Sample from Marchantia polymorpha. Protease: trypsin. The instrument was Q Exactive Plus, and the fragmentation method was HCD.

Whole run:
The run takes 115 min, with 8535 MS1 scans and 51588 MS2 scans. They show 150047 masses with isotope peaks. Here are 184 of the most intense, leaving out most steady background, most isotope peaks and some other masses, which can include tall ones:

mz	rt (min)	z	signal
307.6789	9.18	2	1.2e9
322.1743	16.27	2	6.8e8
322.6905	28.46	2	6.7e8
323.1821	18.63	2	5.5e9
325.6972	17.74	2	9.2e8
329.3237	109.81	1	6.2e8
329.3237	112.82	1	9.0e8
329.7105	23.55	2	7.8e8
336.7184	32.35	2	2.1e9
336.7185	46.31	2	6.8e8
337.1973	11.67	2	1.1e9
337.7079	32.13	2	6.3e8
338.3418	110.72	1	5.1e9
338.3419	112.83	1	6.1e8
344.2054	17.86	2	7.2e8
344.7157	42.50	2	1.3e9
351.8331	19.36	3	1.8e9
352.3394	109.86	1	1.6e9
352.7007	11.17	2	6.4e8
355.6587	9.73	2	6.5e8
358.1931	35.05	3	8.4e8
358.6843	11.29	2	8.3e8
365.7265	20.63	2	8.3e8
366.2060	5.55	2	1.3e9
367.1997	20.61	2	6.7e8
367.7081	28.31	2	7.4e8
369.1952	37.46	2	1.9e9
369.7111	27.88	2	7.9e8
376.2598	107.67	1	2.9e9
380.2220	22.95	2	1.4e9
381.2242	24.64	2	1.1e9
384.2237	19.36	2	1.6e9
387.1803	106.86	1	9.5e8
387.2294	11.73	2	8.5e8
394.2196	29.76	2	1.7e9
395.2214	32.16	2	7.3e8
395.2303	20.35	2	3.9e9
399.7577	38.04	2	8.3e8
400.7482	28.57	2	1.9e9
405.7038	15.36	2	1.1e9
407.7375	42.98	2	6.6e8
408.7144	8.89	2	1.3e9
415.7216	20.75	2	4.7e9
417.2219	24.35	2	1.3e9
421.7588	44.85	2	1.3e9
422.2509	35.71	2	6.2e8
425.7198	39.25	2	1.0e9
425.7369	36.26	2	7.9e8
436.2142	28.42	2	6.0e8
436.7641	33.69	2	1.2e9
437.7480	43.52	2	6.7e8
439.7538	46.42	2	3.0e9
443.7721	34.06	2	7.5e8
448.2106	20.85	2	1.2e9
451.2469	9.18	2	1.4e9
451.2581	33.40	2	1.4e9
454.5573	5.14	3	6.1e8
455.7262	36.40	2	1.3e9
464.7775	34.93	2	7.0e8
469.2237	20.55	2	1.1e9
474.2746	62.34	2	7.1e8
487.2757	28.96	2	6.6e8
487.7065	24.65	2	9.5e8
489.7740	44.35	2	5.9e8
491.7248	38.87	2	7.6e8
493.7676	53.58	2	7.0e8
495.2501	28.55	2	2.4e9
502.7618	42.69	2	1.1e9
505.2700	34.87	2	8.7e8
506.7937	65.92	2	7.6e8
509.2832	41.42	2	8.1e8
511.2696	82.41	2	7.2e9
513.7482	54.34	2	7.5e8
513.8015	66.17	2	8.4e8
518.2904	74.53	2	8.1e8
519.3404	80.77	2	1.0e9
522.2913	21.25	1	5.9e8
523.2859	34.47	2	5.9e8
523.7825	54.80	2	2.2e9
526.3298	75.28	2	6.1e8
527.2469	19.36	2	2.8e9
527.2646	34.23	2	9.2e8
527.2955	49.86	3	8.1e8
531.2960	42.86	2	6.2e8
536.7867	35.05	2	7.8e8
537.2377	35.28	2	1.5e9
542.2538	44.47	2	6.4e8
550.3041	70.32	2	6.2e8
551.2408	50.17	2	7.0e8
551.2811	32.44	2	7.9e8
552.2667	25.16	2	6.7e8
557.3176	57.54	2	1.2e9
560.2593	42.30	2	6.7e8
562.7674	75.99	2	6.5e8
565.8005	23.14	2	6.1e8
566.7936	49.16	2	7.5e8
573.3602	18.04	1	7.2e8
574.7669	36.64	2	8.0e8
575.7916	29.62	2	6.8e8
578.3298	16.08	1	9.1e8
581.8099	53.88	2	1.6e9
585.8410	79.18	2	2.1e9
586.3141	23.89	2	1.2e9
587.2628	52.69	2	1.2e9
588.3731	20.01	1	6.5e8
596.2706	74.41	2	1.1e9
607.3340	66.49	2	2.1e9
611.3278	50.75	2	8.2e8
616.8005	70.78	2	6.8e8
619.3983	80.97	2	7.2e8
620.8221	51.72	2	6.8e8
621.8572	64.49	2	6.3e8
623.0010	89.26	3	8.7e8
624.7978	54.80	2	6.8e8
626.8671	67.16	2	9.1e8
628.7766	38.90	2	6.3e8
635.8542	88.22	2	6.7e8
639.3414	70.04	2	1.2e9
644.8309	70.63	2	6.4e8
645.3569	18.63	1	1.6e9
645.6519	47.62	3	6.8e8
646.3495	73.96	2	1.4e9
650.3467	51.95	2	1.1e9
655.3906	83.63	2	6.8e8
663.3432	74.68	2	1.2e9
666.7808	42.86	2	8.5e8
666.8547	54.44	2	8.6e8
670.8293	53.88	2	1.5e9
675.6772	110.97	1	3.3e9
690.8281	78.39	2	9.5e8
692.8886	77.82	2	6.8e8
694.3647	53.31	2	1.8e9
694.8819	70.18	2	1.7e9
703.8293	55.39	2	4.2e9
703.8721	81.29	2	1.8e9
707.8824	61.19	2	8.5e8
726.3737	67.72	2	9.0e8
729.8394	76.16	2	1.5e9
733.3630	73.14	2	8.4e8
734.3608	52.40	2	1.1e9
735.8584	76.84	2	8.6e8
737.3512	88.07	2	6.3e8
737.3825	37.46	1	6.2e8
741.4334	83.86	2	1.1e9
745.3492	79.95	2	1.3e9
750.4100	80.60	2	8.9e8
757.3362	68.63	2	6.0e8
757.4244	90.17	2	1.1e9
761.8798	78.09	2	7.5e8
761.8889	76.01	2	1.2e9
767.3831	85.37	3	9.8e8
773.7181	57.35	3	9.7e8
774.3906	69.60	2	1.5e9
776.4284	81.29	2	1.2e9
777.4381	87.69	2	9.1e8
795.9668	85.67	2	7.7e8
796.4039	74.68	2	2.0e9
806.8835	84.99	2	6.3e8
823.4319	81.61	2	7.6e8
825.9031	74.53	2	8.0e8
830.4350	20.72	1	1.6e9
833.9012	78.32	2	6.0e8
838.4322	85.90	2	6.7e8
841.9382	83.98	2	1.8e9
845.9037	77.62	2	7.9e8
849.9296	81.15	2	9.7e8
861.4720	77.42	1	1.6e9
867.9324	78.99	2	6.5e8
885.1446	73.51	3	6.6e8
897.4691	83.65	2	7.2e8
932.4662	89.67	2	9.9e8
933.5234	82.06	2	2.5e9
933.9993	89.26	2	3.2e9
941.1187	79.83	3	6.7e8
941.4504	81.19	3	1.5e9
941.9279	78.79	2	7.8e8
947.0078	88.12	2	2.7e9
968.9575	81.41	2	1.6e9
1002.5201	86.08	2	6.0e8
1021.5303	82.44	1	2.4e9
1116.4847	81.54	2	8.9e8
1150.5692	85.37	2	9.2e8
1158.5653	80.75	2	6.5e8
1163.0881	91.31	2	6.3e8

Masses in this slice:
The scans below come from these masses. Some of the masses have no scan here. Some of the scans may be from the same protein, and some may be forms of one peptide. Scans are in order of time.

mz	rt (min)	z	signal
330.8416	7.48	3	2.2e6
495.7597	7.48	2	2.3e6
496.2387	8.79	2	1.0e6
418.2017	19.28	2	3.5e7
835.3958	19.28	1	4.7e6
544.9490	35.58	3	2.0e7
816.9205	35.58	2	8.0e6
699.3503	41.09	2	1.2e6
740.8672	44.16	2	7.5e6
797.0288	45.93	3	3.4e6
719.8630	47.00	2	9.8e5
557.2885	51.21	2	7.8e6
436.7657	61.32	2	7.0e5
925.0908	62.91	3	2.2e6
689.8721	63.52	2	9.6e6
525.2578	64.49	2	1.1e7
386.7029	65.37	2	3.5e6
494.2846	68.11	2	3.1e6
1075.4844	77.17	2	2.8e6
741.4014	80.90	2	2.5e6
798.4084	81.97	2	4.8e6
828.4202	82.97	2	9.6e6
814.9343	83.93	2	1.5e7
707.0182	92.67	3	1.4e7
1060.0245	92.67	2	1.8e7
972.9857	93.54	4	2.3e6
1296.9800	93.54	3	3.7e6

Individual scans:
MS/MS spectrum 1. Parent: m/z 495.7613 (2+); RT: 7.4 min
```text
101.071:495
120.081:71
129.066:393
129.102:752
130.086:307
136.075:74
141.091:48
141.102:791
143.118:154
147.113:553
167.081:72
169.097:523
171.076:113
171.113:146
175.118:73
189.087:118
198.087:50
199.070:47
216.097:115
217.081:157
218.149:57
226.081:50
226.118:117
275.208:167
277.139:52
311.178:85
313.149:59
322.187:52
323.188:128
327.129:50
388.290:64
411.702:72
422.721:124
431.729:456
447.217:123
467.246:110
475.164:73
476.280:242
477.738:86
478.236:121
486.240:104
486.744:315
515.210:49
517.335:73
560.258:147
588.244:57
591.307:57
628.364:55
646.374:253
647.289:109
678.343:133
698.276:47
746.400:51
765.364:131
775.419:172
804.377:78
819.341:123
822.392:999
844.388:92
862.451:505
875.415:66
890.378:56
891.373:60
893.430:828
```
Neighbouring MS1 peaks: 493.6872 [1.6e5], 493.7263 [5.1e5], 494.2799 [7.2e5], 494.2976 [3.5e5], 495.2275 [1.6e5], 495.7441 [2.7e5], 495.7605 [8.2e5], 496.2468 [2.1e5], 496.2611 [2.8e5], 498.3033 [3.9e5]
What each peak is: {"y1": 147.113, "y2": 275.208, "y3": 388.290, "y4": 517.335, "y5": 646.374, "y6": 775.419, "y7": 862.451, "y7^2+": 431.729, "y8^2+": 467.246, "b2": 129.066, "b3": 216.097, "y1-18": 129.102, "y1-17": 130.086, "y5-18": 628.364, "y7-18^2+": 422.721, "b3-18": 198.087, "b4-18": 327.129, "a2": 101.071, "int SEEE": 475.164}
Putative peptide: GASEEELKK (confident, 99%)
From: 1-phosphatidylinositol-3-phosphate 5-kinase (AXG93_4324s1170, A0A176VZV8)

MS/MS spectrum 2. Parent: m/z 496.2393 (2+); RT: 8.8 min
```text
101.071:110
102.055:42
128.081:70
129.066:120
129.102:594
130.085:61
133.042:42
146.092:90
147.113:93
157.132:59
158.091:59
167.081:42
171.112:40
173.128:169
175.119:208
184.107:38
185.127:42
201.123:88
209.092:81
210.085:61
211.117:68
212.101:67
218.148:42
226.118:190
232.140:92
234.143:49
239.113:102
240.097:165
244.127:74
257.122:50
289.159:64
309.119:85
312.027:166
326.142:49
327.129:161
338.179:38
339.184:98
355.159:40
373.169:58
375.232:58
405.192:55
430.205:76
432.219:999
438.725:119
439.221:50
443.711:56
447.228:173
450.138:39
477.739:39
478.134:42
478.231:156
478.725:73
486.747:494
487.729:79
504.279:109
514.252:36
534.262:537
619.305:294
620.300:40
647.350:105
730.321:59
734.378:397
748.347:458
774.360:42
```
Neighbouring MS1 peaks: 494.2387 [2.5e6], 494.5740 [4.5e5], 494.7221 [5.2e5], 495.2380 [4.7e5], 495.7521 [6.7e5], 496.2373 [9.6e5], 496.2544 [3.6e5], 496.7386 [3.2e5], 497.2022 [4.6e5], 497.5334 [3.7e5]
What each peak is: {"y1": 175.119, "y3": 375.232, "y4": 504.279, "y5": 619.305, "y6": 748.347, "y7^2+": 438.725, "b2": 244.127, "b3": 373.169, "b5^2+": 309.119, "y1-17": 158.091, "y7-17^2+": 430.205, "b2-18": 226.118, "b3-18": 355.159, "precursor-17^2+": 487.729, "imm(E)": 102.055}
Putative peptide: DKEDESLR (fairly confident, 95%)
From: Rho GDP-dissociation inhibitor 1 (MARPO_0021s0134, A0A2R6XDU2)

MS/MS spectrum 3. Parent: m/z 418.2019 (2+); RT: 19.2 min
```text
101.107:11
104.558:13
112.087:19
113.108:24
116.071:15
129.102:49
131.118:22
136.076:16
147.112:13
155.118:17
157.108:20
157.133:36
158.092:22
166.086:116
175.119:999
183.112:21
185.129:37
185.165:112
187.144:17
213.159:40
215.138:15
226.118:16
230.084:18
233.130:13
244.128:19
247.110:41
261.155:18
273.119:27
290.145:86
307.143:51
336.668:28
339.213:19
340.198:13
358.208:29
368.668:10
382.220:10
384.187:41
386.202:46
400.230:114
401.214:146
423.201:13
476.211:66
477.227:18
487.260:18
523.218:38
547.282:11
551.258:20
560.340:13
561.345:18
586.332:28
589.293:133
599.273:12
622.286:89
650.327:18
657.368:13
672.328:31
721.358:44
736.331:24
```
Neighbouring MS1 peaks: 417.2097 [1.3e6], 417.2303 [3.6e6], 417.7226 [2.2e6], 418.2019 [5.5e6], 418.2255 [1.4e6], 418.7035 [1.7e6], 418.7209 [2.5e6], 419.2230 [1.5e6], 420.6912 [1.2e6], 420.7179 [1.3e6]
What each peak is: {"y1": 175.119, "y2": 290.145, "y4": 476.211, "y5": 589.293, "y6": 736.331, "y6^2+": 368.668, "b2": 247.110, "y1-18": 157.108, "y1-17": 158.092, "y2-17": 273.119, "y6-64": 672.328, "y6-64^2+": 336.668, "b2-64": 183.112, "precursor-64^2+": 386.202, "imm(R-17)": 112.087}
Putative peptide: VM[Oxidation]LGEDR (confident, 99%)
From: Uncharacterized protein (MARPO_0082s0060, A0A2R6WK76)

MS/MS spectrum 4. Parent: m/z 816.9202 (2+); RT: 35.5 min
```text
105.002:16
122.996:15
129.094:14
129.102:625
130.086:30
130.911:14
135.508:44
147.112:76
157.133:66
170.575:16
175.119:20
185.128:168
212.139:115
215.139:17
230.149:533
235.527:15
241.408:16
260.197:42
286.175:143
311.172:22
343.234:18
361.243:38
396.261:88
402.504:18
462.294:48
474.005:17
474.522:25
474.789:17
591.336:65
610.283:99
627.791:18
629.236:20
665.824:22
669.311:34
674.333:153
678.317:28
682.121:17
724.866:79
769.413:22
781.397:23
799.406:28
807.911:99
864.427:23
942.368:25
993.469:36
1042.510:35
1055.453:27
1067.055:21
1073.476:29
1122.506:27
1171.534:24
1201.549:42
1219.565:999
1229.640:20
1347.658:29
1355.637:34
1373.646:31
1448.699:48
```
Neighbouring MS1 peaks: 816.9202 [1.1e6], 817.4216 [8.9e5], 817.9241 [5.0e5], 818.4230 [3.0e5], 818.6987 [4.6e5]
What each peak is: {"y1": 147.112, "y2": 260.197, "y3": 361.243, "y4": 462.294, "y5": 591.336, "y8": 864.427, "y9": 993.469, "y10": 1122.506, "y11": 1219.565, "y11^2+": 610.283, "y12": 1347.658, "y12^2+": 674.333, "y13": 1448.699, "y13^2+": 724.866, "y14^2+": 781.397, "b2": 185.128, "b3": 286.175, "b7": 769.413, "b10": 1042.510, "b11": 1171.534, "b13": 1373.646, "y1-18": 129.102, "y1-17": 130.086, "y3-18": 343.234, "y11-18": 1201.549, "y12-17^2+": 665.824, "b4-18": 396.261, "b12-18^2+": 627.791, "b13-18": 1355.637, "b13-18^2+": 678.317, "a2": 157.133, "precursor-18^2+": 807.911, "int TK-18": 212.139, "int LT": 215.139, "int TK": 230.149, "int PEESAD": 629.236}
Putative peptide: ALTKPEESADETTIK (confident, 99%)
From: 1-phosphatidylinositol-3-phosphate 5-kinase (AXG93_4324s1170, A0A176VZV8)

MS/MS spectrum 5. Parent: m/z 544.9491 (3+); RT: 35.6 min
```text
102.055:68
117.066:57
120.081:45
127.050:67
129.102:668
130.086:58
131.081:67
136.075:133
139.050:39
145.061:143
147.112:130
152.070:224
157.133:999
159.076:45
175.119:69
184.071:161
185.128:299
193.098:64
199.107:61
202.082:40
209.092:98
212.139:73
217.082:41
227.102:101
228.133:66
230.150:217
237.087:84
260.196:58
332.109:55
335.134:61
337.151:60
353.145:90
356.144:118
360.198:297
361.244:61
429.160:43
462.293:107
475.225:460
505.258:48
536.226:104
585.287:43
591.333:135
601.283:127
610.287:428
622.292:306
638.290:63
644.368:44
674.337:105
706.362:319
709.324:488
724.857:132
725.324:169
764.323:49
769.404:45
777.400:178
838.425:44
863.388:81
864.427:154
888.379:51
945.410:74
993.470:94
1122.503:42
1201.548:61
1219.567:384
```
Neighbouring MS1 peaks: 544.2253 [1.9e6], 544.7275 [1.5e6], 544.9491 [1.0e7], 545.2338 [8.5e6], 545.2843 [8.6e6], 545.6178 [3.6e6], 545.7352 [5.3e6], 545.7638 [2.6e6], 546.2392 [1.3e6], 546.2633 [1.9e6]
Same neutral mass as scan 4, at another charge and at about the same time. Shared peaks include scan 4's y5, y8, y9, y10, y11, y11^2+, y12^2+ and y13^2+.
What each peak is: {"y1": 147.112, "y2": 260.196, "y3": 361.244, "y4": 462.293, "y5": 591.333, "y6": 706.362, "y7": 777.400, "y8": 864.427, "y9": 993.470, "y10": 1122.503, "y11": 1219.567, "y11^2+": 610.287, "y12^2+": 674.337, "y13^2+": 724.857, "b2": 185.128, "b7": 769.404, "y1-18": 129.102, "y1-17": 130.086, "y11-18": 1201.548, "y11-18^2+": 601.283, "b8-18": 838.425, "a2": 157.133, "int SA-28": 131.081, "int SA": 159.076, "int PE-28": 199.107, "int PE-18": 209.092, "int TK-18": 212.139, "int ES": 217.082, "int PE": 227.102, "int TK": 230.150, "int PEE": 356.144, "imm(E)": 102.055}
Putative peptide: ALTKPEESADETTIK (confident, 99%)
From: 1-phosphatidylinositol-3-phosphate 5-kinase (AXG93_4324s1170, A0A176VZV8)

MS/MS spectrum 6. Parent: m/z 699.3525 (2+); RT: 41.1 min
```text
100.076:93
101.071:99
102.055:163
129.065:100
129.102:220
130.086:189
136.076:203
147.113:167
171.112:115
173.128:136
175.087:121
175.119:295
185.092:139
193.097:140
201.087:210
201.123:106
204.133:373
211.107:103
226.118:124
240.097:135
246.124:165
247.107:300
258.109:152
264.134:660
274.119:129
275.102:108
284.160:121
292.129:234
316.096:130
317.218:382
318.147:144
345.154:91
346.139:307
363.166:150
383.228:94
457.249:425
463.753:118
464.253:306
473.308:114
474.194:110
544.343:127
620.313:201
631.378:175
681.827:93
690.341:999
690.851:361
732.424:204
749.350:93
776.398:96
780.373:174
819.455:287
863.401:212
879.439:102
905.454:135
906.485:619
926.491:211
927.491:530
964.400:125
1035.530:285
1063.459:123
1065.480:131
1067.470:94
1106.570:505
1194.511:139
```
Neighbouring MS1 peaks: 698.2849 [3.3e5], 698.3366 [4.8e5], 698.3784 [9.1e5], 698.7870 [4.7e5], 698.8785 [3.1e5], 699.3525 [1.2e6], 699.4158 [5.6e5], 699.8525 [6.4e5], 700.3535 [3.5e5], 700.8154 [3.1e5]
What each peak is: {"y1": 147.113, "y2": 204.133, "y3": 317.218, "y5": 473.308, "y6": 544.343, "y7": 631.378, "y8": 732.424, "y9": 819.455, "y10": 906.485, "y11": 1035.530, "y12": 1106.570, "b2": 292.129, "b3": 363.166, "y1-18": 129.102, "y1-17": 130.086, "b2-18": 274.119, "b2-17": 275.102, "b3-18": 345.154, "b3-17": 346.139, "b4-18": 474.194, "b10-18": 964.400, "b11-18": 1063.459, "a1": 101.071, "a2": 264.134, "precursor-18^2+": 690.341, "int AG": 129.065, "int LG": 171.112, "int AE": 201.087, "imm(E)": 102.055, "imm(Y)": 136.076}
Putative peptide: QYAESSTSAGVLGK (confident, 99%)
From: Peptidase A1 domain-containing protein (AXG93_2018s1550, A0A176WCP1)

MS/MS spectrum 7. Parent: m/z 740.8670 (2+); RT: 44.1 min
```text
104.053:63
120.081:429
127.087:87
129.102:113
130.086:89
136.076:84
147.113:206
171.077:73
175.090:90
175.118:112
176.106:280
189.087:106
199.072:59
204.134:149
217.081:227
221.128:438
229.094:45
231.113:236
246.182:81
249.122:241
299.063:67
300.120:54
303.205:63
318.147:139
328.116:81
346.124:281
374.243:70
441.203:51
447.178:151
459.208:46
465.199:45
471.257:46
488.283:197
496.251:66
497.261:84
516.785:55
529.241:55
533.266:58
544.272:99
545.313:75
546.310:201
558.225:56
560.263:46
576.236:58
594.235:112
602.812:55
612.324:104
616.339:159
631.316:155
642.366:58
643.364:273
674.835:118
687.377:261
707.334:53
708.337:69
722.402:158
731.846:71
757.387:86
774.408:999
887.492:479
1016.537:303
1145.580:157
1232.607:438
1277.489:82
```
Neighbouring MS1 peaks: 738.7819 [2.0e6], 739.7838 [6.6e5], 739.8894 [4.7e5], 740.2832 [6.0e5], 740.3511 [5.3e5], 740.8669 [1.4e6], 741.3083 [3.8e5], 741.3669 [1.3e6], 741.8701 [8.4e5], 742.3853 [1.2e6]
What each peak is: {"y1": 147.113, "y2": 246.182, "y3": 374.243, "y4": 488.283, "y5": 616.339, "y6": 687.377, "y7": 774.408, "y8": 887.492, "y9": 1016.537, "y10": 1145.580, "y11": 1232.607, "b2": 249.122, "b4": 465.199, "b5": 594.235, "b6": 707.334, "y1-18": 129.102, "y1-17": 130.086, "y4-17": 471.257, "y7-17": 757.387, "b2-18": 231.113, "b3-18": 318.147, "b5-18": 576.236, "a2": 221.128, "int TS-18": 171.077, "int TS": 189.087, "int SE-18": 199.072, "int SE": 217.081, "int SEE-18": 328.116, "int SEE": 346.124, "int SEEI": 459.208, "imm(F)": 120.081}
Putative peptide: FTSEEISAQNQVK (confident, 99%)
From: PUA domain-containing protein (MARPO_0028s0141, A0A2R6X9T3)

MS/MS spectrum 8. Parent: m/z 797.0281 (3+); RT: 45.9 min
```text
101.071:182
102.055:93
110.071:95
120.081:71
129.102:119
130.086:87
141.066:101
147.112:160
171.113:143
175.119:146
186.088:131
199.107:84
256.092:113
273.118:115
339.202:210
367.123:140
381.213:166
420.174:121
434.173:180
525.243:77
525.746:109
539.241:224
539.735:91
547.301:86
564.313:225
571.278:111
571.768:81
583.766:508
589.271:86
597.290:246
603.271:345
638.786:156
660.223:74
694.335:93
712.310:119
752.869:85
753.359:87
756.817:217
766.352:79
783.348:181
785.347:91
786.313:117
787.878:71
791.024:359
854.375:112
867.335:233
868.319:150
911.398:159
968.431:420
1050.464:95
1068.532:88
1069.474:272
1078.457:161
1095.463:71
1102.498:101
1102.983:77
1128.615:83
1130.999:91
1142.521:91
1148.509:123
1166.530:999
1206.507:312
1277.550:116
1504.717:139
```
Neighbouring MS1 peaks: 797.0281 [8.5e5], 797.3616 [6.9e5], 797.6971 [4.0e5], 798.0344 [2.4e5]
What each peak is: {"y1": 147.112, "y3": 381.213, "y5": 597.290, "y6": 712.310, "y7": 783.348, "y8": 854.375, "y9": 911.398, "y10": 968.431, "y11": 1069.474, "y12": 1166.530, "y12^2+": 583.766, "y15": 1504.717, "y15^2+": 752.869, "y21^2+": 1102.498, "y22^2+": 1130.999, "b2": 186.088, "b3": 273.118, "y1-18": 129.102, "y1-17": 130.086, "y12-18": 1148.509, "y13-17": 1277.550, "y13-18^2+": 638.786, "y20-17^2+": 1050.464, "b3-17": 256.092, "b6-17": 660.223, "b8-18": 867.335, "b8-17": 868.319, "b8-18^2+": 434.173, "b10-17": 1078.457, "b10-18^2+": 539.241, "b10-17^2+": 539.735, "b11-17": 1206.507, "b11-18^2+": 603.271, "a1": 101.071, "precursor-18^3+": 791.024, "int PT-28": 171.113, "int PT": 199.107, "int PLQ": 339.202, "imm(E)": 102.055, "imm(H)": 110.071, "imm(F)": 120.081}
Putative peptide: QGSEQM[Oxidation]AHPLQPTGGAADTDSFK (confident, 99%)
From: 1-phosphatidylinositol-3-phosphate 5-kinase (AXG93_4324s1170, A0A176VZV8)

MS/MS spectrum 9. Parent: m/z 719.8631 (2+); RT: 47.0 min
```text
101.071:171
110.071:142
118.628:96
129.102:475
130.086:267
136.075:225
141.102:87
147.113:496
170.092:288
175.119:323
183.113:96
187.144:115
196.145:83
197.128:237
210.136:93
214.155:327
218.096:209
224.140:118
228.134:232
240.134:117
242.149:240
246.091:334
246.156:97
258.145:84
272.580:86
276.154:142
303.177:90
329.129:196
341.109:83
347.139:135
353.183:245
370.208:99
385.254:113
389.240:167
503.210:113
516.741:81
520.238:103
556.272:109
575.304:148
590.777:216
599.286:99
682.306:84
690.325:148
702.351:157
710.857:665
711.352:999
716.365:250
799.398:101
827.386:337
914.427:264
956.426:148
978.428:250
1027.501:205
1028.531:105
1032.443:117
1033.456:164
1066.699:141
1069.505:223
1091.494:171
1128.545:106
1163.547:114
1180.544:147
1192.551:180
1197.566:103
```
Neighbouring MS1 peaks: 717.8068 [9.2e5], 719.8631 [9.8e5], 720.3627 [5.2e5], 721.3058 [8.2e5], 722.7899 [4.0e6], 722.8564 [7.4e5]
What each peak is: {"y1": 147.113, "y2": 276.154, "y3": 389.240, "y5": 575.304, "y6": 690.325, "y7": 827.386, "y8": 956.426, "y9": 1069.505, "y10": 1197.566, "y10^2+": 599.286, "b2": 242.149, "b3": 370.208, "b10": 1163.547, "y1-18": 129.102, "y1-17": 130.086, "y2-18": 258.145, "y10-17": 1180.544, "y10-17^2+": 590.777, "b2-18": 224.140, "b3-17": 353.183, "b9-17": 1033.456, "b9-18^2+": 516.741, "a1": 101.071, "a2": 214.155, "precursor-18^2+": 710.857, "precursor-17^2+": 711.352, "imm(H)": 110.071}
Putative peptide: QLQLEHDADLEK (confident, 99%)
From: CNNM transmembrane domain-containing protein (AXG93_1406s1080, A0A176W2T7)

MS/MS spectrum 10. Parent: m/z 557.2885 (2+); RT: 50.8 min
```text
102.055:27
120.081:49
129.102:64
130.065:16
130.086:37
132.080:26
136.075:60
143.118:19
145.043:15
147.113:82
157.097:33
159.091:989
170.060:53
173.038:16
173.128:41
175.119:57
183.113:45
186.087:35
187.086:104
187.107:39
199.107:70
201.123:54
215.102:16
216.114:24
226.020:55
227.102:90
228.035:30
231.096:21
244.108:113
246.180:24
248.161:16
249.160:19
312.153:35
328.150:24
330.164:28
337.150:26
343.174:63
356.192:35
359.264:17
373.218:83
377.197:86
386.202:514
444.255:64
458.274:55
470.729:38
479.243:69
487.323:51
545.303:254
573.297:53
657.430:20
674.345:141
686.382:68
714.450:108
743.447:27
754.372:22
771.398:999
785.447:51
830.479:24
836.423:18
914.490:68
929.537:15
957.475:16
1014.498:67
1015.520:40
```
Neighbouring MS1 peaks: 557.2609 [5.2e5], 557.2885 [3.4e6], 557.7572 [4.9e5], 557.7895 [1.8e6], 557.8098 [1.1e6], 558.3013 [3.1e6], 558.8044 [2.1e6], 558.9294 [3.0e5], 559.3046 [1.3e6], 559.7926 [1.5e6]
What each peak is: {"y1": 175.119, "y3": 373.218, "y4": 444.255, "y5": 545.303, "y6": 674.345, "y7": 771.398, "y7^2+": 386.202, "y8": 957.475, "y8^2+": 479.243, "y9": 1014.498, "b2": 157.097, "b3": 343.174, "y3-17": 356.192, "y7-17": 754.372, "y7-18^2+": 377.197, "y8-17^2+": 470.729, "a2": 129.102, "int PT": 199.107, "int GW-28": 216.114, "int PE": 227.102, "int ET": 231.096, "int GW": 244.108, "int PET": 328.150, "imm(E)": 102.055, "imm(W)": 159.091}
Putative peptide: VGWPETAPTR (confident, 99%)
From: Uncharacterized protein (MARPO_0082s0060, A0A2R6WK76)

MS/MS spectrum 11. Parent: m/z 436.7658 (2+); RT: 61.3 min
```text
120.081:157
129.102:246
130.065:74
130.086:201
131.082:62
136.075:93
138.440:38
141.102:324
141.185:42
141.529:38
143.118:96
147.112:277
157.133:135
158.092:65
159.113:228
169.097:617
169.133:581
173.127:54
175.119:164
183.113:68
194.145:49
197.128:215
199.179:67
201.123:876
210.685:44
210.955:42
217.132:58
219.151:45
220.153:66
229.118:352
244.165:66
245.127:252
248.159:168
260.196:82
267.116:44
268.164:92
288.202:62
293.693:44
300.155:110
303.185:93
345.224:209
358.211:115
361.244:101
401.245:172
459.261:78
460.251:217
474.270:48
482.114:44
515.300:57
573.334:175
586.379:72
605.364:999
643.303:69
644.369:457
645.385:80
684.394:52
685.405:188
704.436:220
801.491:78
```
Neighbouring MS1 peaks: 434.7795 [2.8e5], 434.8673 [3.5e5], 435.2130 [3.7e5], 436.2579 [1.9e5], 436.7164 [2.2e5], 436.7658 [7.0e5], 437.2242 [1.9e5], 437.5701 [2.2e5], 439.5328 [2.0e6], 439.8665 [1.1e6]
What each peak is: {"y1": 147.112, "y2": 248.159, "y3": 361.244, "y5": 605.364, "y5^2+": 303.185, "y6": 704.436, "y7": 801.491, "y7^2+": 401.245, "b2": 169.097, "b3": 268.164, "y1-18": 129.102, "y1-17": 130.086, "a2": 141.102, "int PFI": 358.211, "int PFIT": 459.261, "imm(F)": 120.081}
Putative peptide: APVPFITK (confident, 99%)
From: Protein TIC 214 (tic214, A0A2Z6DTA6)

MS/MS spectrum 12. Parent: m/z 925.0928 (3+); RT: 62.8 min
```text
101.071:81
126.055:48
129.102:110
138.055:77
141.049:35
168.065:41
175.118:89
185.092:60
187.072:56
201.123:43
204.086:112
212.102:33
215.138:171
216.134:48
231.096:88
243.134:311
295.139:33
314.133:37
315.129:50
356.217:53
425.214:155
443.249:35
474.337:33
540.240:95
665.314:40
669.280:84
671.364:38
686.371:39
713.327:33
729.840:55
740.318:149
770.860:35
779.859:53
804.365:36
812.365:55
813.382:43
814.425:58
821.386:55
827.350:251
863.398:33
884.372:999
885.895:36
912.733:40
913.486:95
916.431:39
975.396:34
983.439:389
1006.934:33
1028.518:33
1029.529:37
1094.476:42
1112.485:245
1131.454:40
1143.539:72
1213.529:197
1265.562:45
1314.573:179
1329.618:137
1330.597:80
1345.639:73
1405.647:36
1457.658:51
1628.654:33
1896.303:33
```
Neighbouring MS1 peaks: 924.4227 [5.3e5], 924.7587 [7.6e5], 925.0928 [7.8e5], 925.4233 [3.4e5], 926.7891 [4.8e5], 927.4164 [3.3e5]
What each peak is: {"y1": 175.118, "y3": 425.214, "y4": 540.240, "y5": 669.280, "y6": 740.318, "y7": 827.350, "y8": 884.372, "y9": 983.439, "y10": 1112.485, "y11": 1213.529, "y12": 1314.573, "b2": 243.134, "b3": 356.217, "b4": 443.249, "b6": 686.371, "b7": 814.425, "b8": 913.486, "b9": 1028.518, "b10": 1143.539, "b12": 1329.618, "b12^2+": 665.314, "b13": 1457.658, "b14^2+": 779.859, "y10-18": 1094.476, "b14-18^2+": 770.860, "b15-18^2+": 821.386, "b16-18^2+": 885.895, "a2": 215.138, "int GE": 187.072, "int LS": 201.123, "int SK": 216.134, "int TE": 231.096, "int GEQ": 315.129, "imm(Q)": 101.071, "b9 13C": 1029.529}
Putative peptide: LELSKDQVDDGEQTTEVGSAEDSYR via the M+2 peak (confident, 99%)
From: 1-phosphatidylinositol-3-phosphate 5-kinase (AXG93_4324s1170, A0A176VZV8)

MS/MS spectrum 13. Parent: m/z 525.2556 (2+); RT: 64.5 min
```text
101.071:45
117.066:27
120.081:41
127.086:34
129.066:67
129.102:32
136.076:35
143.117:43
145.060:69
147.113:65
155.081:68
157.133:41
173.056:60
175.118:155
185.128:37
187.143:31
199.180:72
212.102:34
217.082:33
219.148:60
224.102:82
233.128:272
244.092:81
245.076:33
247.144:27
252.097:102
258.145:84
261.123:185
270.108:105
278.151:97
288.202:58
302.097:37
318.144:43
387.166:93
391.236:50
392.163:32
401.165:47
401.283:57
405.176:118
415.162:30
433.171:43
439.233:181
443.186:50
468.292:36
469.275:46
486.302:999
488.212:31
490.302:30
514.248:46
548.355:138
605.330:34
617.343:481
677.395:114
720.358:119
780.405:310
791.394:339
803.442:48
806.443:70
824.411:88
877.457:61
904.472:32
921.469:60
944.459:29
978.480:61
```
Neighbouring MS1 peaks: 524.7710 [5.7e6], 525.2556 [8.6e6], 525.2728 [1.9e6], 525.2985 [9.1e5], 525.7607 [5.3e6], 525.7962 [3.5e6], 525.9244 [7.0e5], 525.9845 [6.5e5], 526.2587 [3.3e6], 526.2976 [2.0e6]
What each peak is: {"y1": 175.118, "y2": 288.202, "y4": 486.302, "y5": 617.343, "y6": 780.405, "y7": 877.457, "y7^2+": 439.233, "b2": 173.056, "b3": 270.108, "b4": 433.171, "y4-18": 468.292, "y4-17": 469.275, "b3-18": 252.097, "b4-18": 415.162, "a2": 145.060, "a4": 405.176, "int GP-28": 127.086, "int GP": 155.081, "int PY-28": 233.128, "int PY": 261.123, "int GPY": 318.144, "int PYM": 392.163, "imm(Y)": 136.076}
Putative peptide: DGPYMPTLR (confident, 99%)
From: PUA domain-containing protein (MARPO_0028s0141, A0A2R6X9T3)

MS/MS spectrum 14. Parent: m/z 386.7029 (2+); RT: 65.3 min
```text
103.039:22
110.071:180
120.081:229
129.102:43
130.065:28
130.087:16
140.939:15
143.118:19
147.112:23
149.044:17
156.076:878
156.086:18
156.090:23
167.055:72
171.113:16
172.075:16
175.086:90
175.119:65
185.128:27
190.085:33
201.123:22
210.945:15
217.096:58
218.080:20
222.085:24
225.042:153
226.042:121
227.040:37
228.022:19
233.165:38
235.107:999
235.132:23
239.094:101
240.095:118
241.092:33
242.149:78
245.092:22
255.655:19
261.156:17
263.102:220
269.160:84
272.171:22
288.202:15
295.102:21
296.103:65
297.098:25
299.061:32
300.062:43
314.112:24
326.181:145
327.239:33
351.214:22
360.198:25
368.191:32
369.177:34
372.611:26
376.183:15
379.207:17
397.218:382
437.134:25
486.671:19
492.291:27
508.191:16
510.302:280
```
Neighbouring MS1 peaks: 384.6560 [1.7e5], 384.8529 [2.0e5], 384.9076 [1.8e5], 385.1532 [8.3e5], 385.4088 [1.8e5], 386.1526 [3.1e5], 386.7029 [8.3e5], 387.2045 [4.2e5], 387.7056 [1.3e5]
What each peak is: {"y1": 156.076, "y2": 269.160, "y3": 326.181, "y4": 397.218, "y5": 510.302, "y5^2+": 255.655, "b2": 263.102, "b3": 376.183, "y4-18": 379.207, "b2-18": 245.092, "a2": 235.107, "int GL-28": 143.118, "int GL": 171.113, "int IA": 185.128, "int IAG": 242.149, "imm(H)": 110.071, "imm(F)": 120.081}
Putative peptide: DFIAGLH (fairly confident, 95%)
From: Uncharacterized protein (MARPO_0082s0060, A0A2R6WK76)

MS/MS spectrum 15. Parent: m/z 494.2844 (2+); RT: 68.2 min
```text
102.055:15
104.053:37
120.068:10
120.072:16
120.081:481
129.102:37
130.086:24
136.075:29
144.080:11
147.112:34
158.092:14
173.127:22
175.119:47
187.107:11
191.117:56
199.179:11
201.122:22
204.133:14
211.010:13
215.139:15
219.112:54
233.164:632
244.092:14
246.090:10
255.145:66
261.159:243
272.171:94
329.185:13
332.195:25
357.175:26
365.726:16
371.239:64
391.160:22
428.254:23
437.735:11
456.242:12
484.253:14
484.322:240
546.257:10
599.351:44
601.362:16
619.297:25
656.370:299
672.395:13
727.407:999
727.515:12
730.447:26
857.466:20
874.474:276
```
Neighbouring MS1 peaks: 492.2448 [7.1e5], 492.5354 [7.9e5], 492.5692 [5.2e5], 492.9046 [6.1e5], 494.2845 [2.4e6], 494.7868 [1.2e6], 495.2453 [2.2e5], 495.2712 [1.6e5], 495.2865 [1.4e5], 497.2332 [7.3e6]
What each peak is: {"y1": 175.119, "y2": 272.171, "y3": 371.239, "y4": 484.322, "y5": 599.351, "y6": 656.370, "y7": 727.407, "y8": 874.474, "b2": 261.159, "b3": 332.195, "y1-17": 158.092, "y2-17": 255.145, "a2": 233.164, "int FA-28": 191.117, "int FA": 219.112, "int AGD": 244.092, "int AGDI": 357.175, "int FAGD": 391.160, "imm(F)": 120.081}
Putative peptide: IFAGDIVPR (confident, 99%)
From: Uncharacterized protein (MARPO_0082s0060, A0A2R6WK76)

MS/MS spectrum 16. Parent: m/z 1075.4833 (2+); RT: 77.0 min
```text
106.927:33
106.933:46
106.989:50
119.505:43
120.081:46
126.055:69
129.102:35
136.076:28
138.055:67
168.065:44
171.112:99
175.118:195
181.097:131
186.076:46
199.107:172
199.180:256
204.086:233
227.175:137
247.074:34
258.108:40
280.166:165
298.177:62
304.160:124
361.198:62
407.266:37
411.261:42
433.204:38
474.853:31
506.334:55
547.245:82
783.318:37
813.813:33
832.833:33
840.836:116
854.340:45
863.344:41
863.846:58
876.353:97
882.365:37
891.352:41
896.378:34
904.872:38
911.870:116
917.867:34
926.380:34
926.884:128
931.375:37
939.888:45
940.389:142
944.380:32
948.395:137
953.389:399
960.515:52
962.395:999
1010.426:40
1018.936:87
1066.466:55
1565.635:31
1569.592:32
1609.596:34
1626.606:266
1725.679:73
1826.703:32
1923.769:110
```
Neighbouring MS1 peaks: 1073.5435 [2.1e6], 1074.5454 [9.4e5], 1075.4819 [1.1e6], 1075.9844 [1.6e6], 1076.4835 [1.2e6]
What each peak is: nothing assigned
Putative peptide: no reliable match

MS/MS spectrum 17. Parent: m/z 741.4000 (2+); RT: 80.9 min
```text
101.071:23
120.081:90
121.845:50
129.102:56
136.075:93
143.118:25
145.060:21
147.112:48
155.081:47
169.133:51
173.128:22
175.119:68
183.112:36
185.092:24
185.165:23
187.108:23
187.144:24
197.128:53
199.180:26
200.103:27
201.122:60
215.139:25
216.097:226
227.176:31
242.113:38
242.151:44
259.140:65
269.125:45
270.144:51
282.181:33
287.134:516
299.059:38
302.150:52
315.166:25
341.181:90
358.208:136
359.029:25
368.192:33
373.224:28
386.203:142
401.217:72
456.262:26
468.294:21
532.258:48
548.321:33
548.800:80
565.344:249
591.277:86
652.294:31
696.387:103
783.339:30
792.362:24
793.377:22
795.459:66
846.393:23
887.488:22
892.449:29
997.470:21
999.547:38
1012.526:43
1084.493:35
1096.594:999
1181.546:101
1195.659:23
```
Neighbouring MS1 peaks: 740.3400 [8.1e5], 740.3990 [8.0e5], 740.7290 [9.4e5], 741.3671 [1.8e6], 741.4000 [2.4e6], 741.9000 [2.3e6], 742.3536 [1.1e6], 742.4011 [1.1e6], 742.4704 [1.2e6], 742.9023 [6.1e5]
What each peak is: {"y1": 175.119, "y4": 468.294, "y5": 565.344, "y6": 696.387, "y7": 795.459, "y9": 999.547, "y10": 1096.594, "y10^2+": 548.800, "y11": 1195.659, "b2": 145.060, "b3": 216.097, "b4": 287.134, "b5": 386.203, "y5-17": 548.321, "b4-18": 269.125, "b5-18": 368.192, "a4": 259.140, "a5": 358.208, "int PG": 155.081, "int VP-28": 169.133, "int VP": 197.128, "int GAA": 200.103, "int AAV": 242.151, "int PGF": 302.150, "int VPGF": 401.217, "int PGFVM": 532.258, "imm(F)": 120.081}
Putative peptide: SGAAVPGFVMPPPVR (confident, 99%)
From: 1-phosphatidylinositol-3-phosphate 5-kinase (AXG93_4324s1170, A0A176VZV8)

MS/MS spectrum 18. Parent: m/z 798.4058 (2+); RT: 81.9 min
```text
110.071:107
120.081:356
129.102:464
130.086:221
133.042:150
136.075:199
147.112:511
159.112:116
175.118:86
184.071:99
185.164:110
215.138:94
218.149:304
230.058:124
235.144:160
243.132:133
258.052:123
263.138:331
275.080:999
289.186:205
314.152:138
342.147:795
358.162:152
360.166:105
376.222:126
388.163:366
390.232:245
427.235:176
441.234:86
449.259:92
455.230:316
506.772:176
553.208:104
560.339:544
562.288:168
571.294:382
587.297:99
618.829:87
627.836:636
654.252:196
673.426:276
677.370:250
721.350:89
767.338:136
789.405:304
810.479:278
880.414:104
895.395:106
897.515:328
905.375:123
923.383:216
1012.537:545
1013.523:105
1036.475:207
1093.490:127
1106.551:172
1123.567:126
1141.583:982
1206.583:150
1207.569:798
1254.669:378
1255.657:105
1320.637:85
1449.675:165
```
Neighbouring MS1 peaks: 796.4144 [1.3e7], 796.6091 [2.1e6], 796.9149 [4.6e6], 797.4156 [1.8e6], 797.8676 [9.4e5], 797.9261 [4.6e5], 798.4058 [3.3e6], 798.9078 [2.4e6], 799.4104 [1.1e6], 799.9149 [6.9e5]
What each peak is: {"y1": 147.112, "y2": 218.149, "y3": 289.186, "y4": 390.232, "y6": 560.339, "y7": 673.426, "y8": 810.479, "y9": 897.515, "y9^2+": 449.259, "y10": 1012.537, "y10^2+": 506.772, "y11": 1141.583, "y11^2+": 571.294, "y12": 1254.669, "y12^2+": 627.836, "y13^2+": 677.370, "b3": 342.147, "b4": 455.230, "b8": 923.383, "b9": 1036.475, "b10": 1093.490, "b11": 1206.583, "y1-18": 129.102, "y1-17": 130.086, "y11-18": 1123.567, "y11-18^2+": 562.288, "y12-18^2+": 618.829, "b8-18": 905.375, "a3": 314.152, "a4": 427.235, "a8": 895.395, "precursor-18^2+": 789.405, "int LT": 215.138, "int IE": 243.132, "int IED": 358.162, "imm(H)": 110.071}
Putative peptide: C[Pyro-carbamidomethyl]VVIEDSHIGLTAAK (leaning, 75%)
From: Uncharacterized protein (MARPO_0082s0060, A0A2R6WK76), if the peptide is right

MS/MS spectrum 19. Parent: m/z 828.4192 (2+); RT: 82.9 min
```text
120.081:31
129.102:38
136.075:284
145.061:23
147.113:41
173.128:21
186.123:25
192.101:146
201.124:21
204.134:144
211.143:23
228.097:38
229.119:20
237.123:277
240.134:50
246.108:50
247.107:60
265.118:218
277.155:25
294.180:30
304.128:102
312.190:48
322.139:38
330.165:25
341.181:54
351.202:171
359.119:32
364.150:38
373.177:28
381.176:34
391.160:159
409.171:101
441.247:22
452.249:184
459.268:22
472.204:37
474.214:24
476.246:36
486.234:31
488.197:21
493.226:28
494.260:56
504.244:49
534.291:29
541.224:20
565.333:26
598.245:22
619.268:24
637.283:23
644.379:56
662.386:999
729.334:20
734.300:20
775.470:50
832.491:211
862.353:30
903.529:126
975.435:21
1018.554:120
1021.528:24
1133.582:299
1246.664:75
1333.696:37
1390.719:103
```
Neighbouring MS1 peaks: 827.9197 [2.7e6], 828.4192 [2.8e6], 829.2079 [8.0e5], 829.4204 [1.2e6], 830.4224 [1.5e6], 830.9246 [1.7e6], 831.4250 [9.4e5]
What each peak is: {"y1": 147.113, "y2": 204.134, "y3": 351.202, "y4": 452.249, "y5": 565.333, "y6": 662.386, "y7": 775.470, "y8": 832.491, "y9": 903.529, "y10": 1018.554, "y11": 1133.582, "y12": 1246.664, "y13": 1333.696, "y14": 1390.719, "b2": 265.118, "b3": 322.139, "b4": 409.171, "b6": 637.283, "y1-18": 129.102, "y2-18": 186.123, "y6-18": 644.379, "b2-18": 247.107, "b3-18": 304.128, "b4-18": 391.160, "b5-18": 504.244, "b6-18": 619.268, "b7-18": 734.300, "b9-18": 862.353, "b10-18": 975.435, "a2": 237.123, "a4": 381.176, "int GS": 145.061, "int SI-28": 173.128, "int SI": 201.124, "int IP": 211.143, "int TGS-18": 228.097, "int ID": 229.119, "int TGS": 246.108, "int PLT-18": 294.180, "int PLT": 312.190, "int DDAG": 359.119, "imm(F)": 120.081, "imm(Y)": 136.075}
Putative peptide: YTGSIDDAGIPLTFGK via the M+1 peak (confident, 99%)
From: 1-phosphatidylinositol-3-phosphate 5-kinase (AXG93_4324s1170, A0A176VZV8)

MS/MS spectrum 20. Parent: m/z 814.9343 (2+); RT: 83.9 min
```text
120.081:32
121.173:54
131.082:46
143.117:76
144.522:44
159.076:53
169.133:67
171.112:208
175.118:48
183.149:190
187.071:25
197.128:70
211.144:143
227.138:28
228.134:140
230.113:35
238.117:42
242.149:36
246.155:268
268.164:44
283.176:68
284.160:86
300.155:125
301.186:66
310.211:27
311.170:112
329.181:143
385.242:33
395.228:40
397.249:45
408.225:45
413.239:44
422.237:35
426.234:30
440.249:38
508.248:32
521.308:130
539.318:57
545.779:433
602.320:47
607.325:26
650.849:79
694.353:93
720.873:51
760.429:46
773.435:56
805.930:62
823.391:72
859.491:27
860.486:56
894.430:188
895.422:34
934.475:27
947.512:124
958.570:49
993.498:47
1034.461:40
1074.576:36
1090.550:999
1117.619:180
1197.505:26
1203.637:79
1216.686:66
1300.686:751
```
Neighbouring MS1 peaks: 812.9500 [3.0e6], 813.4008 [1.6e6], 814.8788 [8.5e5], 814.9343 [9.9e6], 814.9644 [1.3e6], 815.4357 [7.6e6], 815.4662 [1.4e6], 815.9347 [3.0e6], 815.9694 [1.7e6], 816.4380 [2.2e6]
What each peak is: {"y1": 175.118, "y2": 246.155, "y4": 508.248, "y5": 607.325, "y6": 694.353, "y7": 823.391, "y8": 894.430, "y9": 993.498, "y10": 1090.550, "y10^2+": 545.779, "y11": 1203.637, "y11^2+": 602.320, "y12": 1300.686, "y12^2+": 650.849, "b2": 171.112, "b3": 228.134, "b4": 329.181, "b5": 426.234, "b6": 539.318, "y14-18^2+": 720.873, "b4-18": 311.170, "b5-18": 408.225, "b6-18": 521.308, "a2": 143.117, "a4": 301.186, "precursor-18^2+": 805.930, "int GT-28": 131.082, "int GT": 159.076, "int PV-28": 169.133, "int PL-28": 183.149, "int PV": 197.128, "int PL": 211.144, "int AGT": 230.113, "int PVA": 268.164, "int LPV": 310.211, "imm(F)": 120.081}
Putative peptide: VAGTPLPVAESVFDAR (confident, 99%)
From: Peptidase A1 domain-containing protein (AXG93_2018s1550, A0A176WCP1)
Looks chimeric with: EGLLVGISSGAATAAAIK, charge 2, m/z 814.97; its peaks: b2 187.071, b3 300.155, b4 413.239, y10 860.486, y11 947.512, y13 1117.619, y14 1216.686

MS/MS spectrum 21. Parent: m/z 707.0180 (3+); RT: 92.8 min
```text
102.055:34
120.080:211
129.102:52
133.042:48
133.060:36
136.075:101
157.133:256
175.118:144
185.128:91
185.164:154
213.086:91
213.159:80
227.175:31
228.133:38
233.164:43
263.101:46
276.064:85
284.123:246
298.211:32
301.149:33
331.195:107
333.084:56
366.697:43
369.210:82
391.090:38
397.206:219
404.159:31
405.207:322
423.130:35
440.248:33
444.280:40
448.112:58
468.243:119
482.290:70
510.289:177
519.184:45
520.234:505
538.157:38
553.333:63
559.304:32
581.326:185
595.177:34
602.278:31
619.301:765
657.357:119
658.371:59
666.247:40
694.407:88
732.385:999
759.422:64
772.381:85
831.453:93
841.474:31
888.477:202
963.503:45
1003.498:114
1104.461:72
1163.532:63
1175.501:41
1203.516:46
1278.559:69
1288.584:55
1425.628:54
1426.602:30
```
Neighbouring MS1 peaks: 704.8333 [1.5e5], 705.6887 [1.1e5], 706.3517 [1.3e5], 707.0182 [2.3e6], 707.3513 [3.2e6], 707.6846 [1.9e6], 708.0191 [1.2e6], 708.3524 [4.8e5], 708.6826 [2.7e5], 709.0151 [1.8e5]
What each peak is: {"y1": 175.118, "y3": 405.207, "y4": 520.234, "y5": 619.301, "y6": 732.385, "y6^2+": 366.697, "y7": 831.453, "y8": 888.477, "y9": 1003.498, "y10": 1163.532, "y11": 1278.559, "y12": 1425.628, "b2": 185.128, "b4": 397.206, "b5": 468.243, "b6": 581.326, "b7": 694.407, "b8": 841.474, "b12": 1288.584, "y5-17": 602.278, "y5-18^2+": 301.149, "a2": 157.133, "a4": 369.210, "a5": 440.248, "a6": 553.333, "int VL-28": 185.164, "int PD": 213.086, "int VL": 213.159, "int LL": 227.175, "int FD": 263.101, "int DC[Carbamidomethyl]": 276.064, "int PDA": 284.123, "int ALL": 298.211, "int C[Carbamidomethyl]DG": 333.084, "int DC[Carbamidomethyl]D": 391.090, "int FDC[Carbamidomethyl]": 423.130, "int DC[Carbamidomethyl]DG": 448.112, "int PDALL": 510.289, "int FDC[Carbamidomethyl]D": 538.157, "int PDALLF": 657.357, "imm(E)": 102.055, "imm(F)": 120.080, "imm(C(cam))": 133.042}
Putative peptide: ALPDALLFDC[Carbamidomethyl]DGVLVDTER (confident, 99%)
From: Uncharacterized protein (MARPO_0082s0060, A0A2R6WK76)

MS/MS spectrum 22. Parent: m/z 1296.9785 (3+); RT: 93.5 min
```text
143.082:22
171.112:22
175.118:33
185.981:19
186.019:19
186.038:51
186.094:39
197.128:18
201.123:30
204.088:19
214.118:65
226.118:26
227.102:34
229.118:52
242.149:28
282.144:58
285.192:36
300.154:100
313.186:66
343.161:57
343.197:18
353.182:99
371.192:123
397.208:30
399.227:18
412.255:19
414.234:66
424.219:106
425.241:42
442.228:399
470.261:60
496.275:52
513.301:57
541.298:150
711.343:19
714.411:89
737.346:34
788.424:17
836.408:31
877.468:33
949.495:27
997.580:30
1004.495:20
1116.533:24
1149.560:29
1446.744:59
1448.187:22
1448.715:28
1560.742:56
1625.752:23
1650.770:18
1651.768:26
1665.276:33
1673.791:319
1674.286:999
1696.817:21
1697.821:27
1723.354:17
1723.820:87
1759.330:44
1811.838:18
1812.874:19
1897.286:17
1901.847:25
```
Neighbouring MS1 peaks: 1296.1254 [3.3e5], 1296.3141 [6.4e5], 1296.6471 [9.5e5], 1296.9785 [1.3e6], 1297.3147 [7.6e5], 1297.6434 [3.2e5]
What each peak is: {"y1": 175.118, "y6": 714.411, "y7": 877.468, "y12": 1446.744, "y14": 1696.817, "y15": 1811.838, "y28^2+": 1560.742, "y30^2+": 1673.791, "y31^2+": 1723.354, "b2": 229.118, "b3": 300.154, "b4": 371.192, "b5": 442.228, "b6": 541.298, "y30-17^2+": 1665.276, "b3-18": 282.144, "b4-18": 353.182, "b5-18": 424.219, "a2": 201.123, "a4": 343.197, "a5": 414.234, "a6": 513.301, "int AA": 143.082, "int VA": 171.112, "int VP": 197.128, "int AAA": 214.118, "int PE": 227.102, "int VAA": 242.149, "int VAAA": 313.186, "int EAAA": 343.161, "int AVPE": 397.208, "y30^2+ 13C": 1674.286, "y14 13C": 1697.821}
Putative peptide: EVAAAVPEPEAAAAVIAEEEKDSYPEELTYPTELVR via the M+2 peak (fairly confident, 90%)
From: Rho GDP-dissociation inhibitor 1 (MARPO_0021s0134, A0A2R6XDU2)

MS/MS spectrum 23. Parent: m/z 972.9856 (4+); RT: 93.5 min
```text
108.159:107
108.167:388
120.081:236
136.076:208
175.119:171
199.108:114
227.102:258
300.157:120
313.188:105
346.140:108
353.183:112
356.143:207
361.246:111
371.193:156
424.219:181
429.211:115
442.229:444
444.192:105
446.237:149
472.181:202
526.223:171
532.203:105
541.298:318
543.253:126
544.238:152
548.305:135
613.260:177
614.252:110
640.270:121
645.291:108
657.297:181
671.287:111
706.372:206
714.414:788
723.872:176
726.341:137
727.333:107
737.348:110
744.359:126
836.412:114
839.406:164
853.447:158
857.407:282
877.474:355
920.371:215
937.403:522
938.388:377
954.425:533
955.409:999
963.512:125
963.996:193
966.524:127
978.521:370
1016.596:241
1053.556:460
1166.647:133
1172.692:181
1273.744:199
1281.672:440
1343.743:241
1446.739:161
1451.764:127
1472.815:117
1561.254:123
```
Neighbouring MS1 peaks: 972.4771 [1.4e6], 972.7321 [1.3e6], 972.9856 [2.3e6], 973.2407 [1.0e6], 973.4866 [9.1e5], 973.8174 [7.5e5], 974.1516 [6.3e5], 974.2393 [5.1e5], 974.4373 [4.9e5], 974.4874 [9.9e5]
What each peak is: {"y1": 175.119, "y6": 714.414, "y7": 877.474, "y8": 978.521, "y12": 1446.739, "y12^2+": 723.872, "b3": 300.157, "b4": 371.193, "b5": 442.229, "b6": 541.298, "b4-18": 353.183, "b5-18": 424.219, "int VAAA": 313.188, "int EPE": 356.143, "imm(Y)": 136.076}
Putative peptide: EVAAAVPEPEAAAAVIAEEEKDSYPEELTYPTELVR via the M+2 peak (fairly confident, 90%)
From: Rho GDP-dissociation inhibitor 1 (MARPO_0021s0134, A0A2R6XDU2)

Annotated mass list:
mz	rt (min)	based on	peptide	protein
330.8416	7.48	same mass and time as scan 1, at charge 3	GASEEELKK	1-phosphatidylinositol-3-phosphate 5-kinase (A0A176VZV8)
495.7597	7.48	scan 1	GASEEELKK	1-phosphatidylinositol-3-phosphate 5-kinase (A0A176VZV8)
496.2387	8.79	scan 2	DKEDESLR	Rho GDP-dissociation inhibitor 1 (A0A2R6XDU2)
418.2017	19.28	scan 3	VM[Oxidation]LGEDR	Uncharacterized protein (A0A2R6WK76)
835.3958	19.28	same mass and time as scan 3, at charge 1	VM[Oxidation]LGEDR	Uncharacterized protein (A0A2R6WK76)
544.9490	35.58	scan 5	ALTKPEESADETTIK	1-phosphatidylinositol-3-phosphate 5-kinase (A0A176VZV8)
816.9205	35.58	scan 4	ALTKPEESADETTIK	1-phosphatidylinositol-3-phosphate 5-kinase (A0A176VZV8)
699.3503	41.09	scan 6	QYAESSTSAGVLGK	Peptidase A1 domain-containing protein (A0A176WCP1)
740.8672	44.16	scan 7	FTSEEISAQNQVK	PUA domain-containing protein (A0A2R6X9T3)
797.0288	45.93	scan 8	QGSEQM[Oxidation]AHPLQPTGGAADTDSFK	1-phosphatidylinositol-3-phosphate 5-kinase (A0A176VZV8)
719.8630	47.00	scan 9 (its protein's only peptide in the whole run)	QLQLEHDADLEK	CNNM transmembrane domain-containing protein (A0A176W2T7) (rests on one peptide)
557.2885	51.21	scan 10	VGWPETAPTR	Uncharacterized protein (A0A2R6WK76)
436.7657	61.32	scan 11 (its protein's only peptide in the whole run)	APVPFITK	tic214 (rests on one peptide)
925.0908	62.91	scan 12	LELSKDQVDDGEQTTEVGSAEDSYR via the M+2 peak	1-phosphatidylinositol-3-phosphate 5-kinase (A0A176VZV8)
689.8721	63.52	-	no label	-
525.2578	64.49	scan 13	DGPYMPTLR	PUA domain-containing protein (A0A2R6X9T3)
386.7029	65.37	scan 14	DFIAGLH	Uncharacterized protein (A0A2R6WK76)
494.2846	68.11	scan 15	IFAGDIVPR	Uncharacterized protein (A0A2R6WK76)
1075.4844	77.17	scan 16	no label	-
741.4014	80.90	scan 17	SGAAVPGFVMPPPVR	1-phosphatidylinositol-3-phosphate 5-kinase (A0A176VZV8)
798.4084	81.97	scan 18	C[Pyro-carbamidomethyl]VVIEDSHIGLTAAK (uncertain)	Uncharacterized protein (A0A2R6WK76), if the peptide is right
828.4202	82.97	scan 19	YTGSIDDAGIPLTFGK via the M+1 peak	1-phosphatidylinositol-3-phosphate 5-kinase (A0A176VZV8)
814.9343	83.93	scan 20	VAGTPLPVAESVFDAR	Peptidase A1 domain-containing protein (A0A176WCP1)
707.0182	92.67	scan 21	ALPDALLFDC[Carbamidomethyl]DGVLVDTER	Uncharacterized protein (A0A2R6WK76)
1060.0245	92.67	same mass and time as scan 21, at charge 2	ALPDALLFDC[Carbamidomethyl]DGVLVDTER	Uncharacterized protein (A0A2R6WK76)
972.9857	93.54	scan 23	EVAAAVPEPEAAAAVIAEEEKDSYPEELTYPTELVR via the M+2 peak	Rho GDP-dissociation inhibitor 1 (A0A2R6XDU2)
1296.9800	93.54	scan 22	EVAAAVPEPEAAAAVIAEEEKDSYPEELTYPTELVR via the M+2 peak	Rho GDP-dissociation inhibitor 1 (A0A2R6XDU2)

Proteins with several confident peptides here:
- Scans 1, 4, 5, 8, 12, 17 and 19: 6 peptides of 1-phosphatidylinositol-3-phosphate 5-kinase (AXG93_4324s1170, A0A176VZV8). These scans cover residues 600-608, 660-674, 1198-1213, 1396-1420, 1474-1488 and 1577-1599 of its 1945 residues.
- Scans 2, 22 and 23: 2 peptides of Rho GDP-dissociation inhibitor 1 (MARPO_0021s0134, A0A2R6XDU2). These scans cover residues 39-74 and 115-122 of its 286 residues.
- Scans 3, 10, 14, 15 and 21: 5 peptides of Uncharacterized protein (MARPO_0082s0060, A0A2R6WK76). These scans cover residues 77-95, 140-149, 155-161, 214-220 and 226-234 of its 324 residues. Scan 18 may belong here too.
- Scans 6 and 20: 2 peptides of Peptidase A1 domain-containing protein (AXG93_2018s1550, A0A176WCP1). These scans cover residues 257-270 and 377-392 of its 751 residues.
- Scans 7 and 13: 2 peptides of PUA domain-containing protein (MARPO_0028s0141, A0A2R6X9T3). These scans cover residues 5-17 and 74-82 of its 181 residues.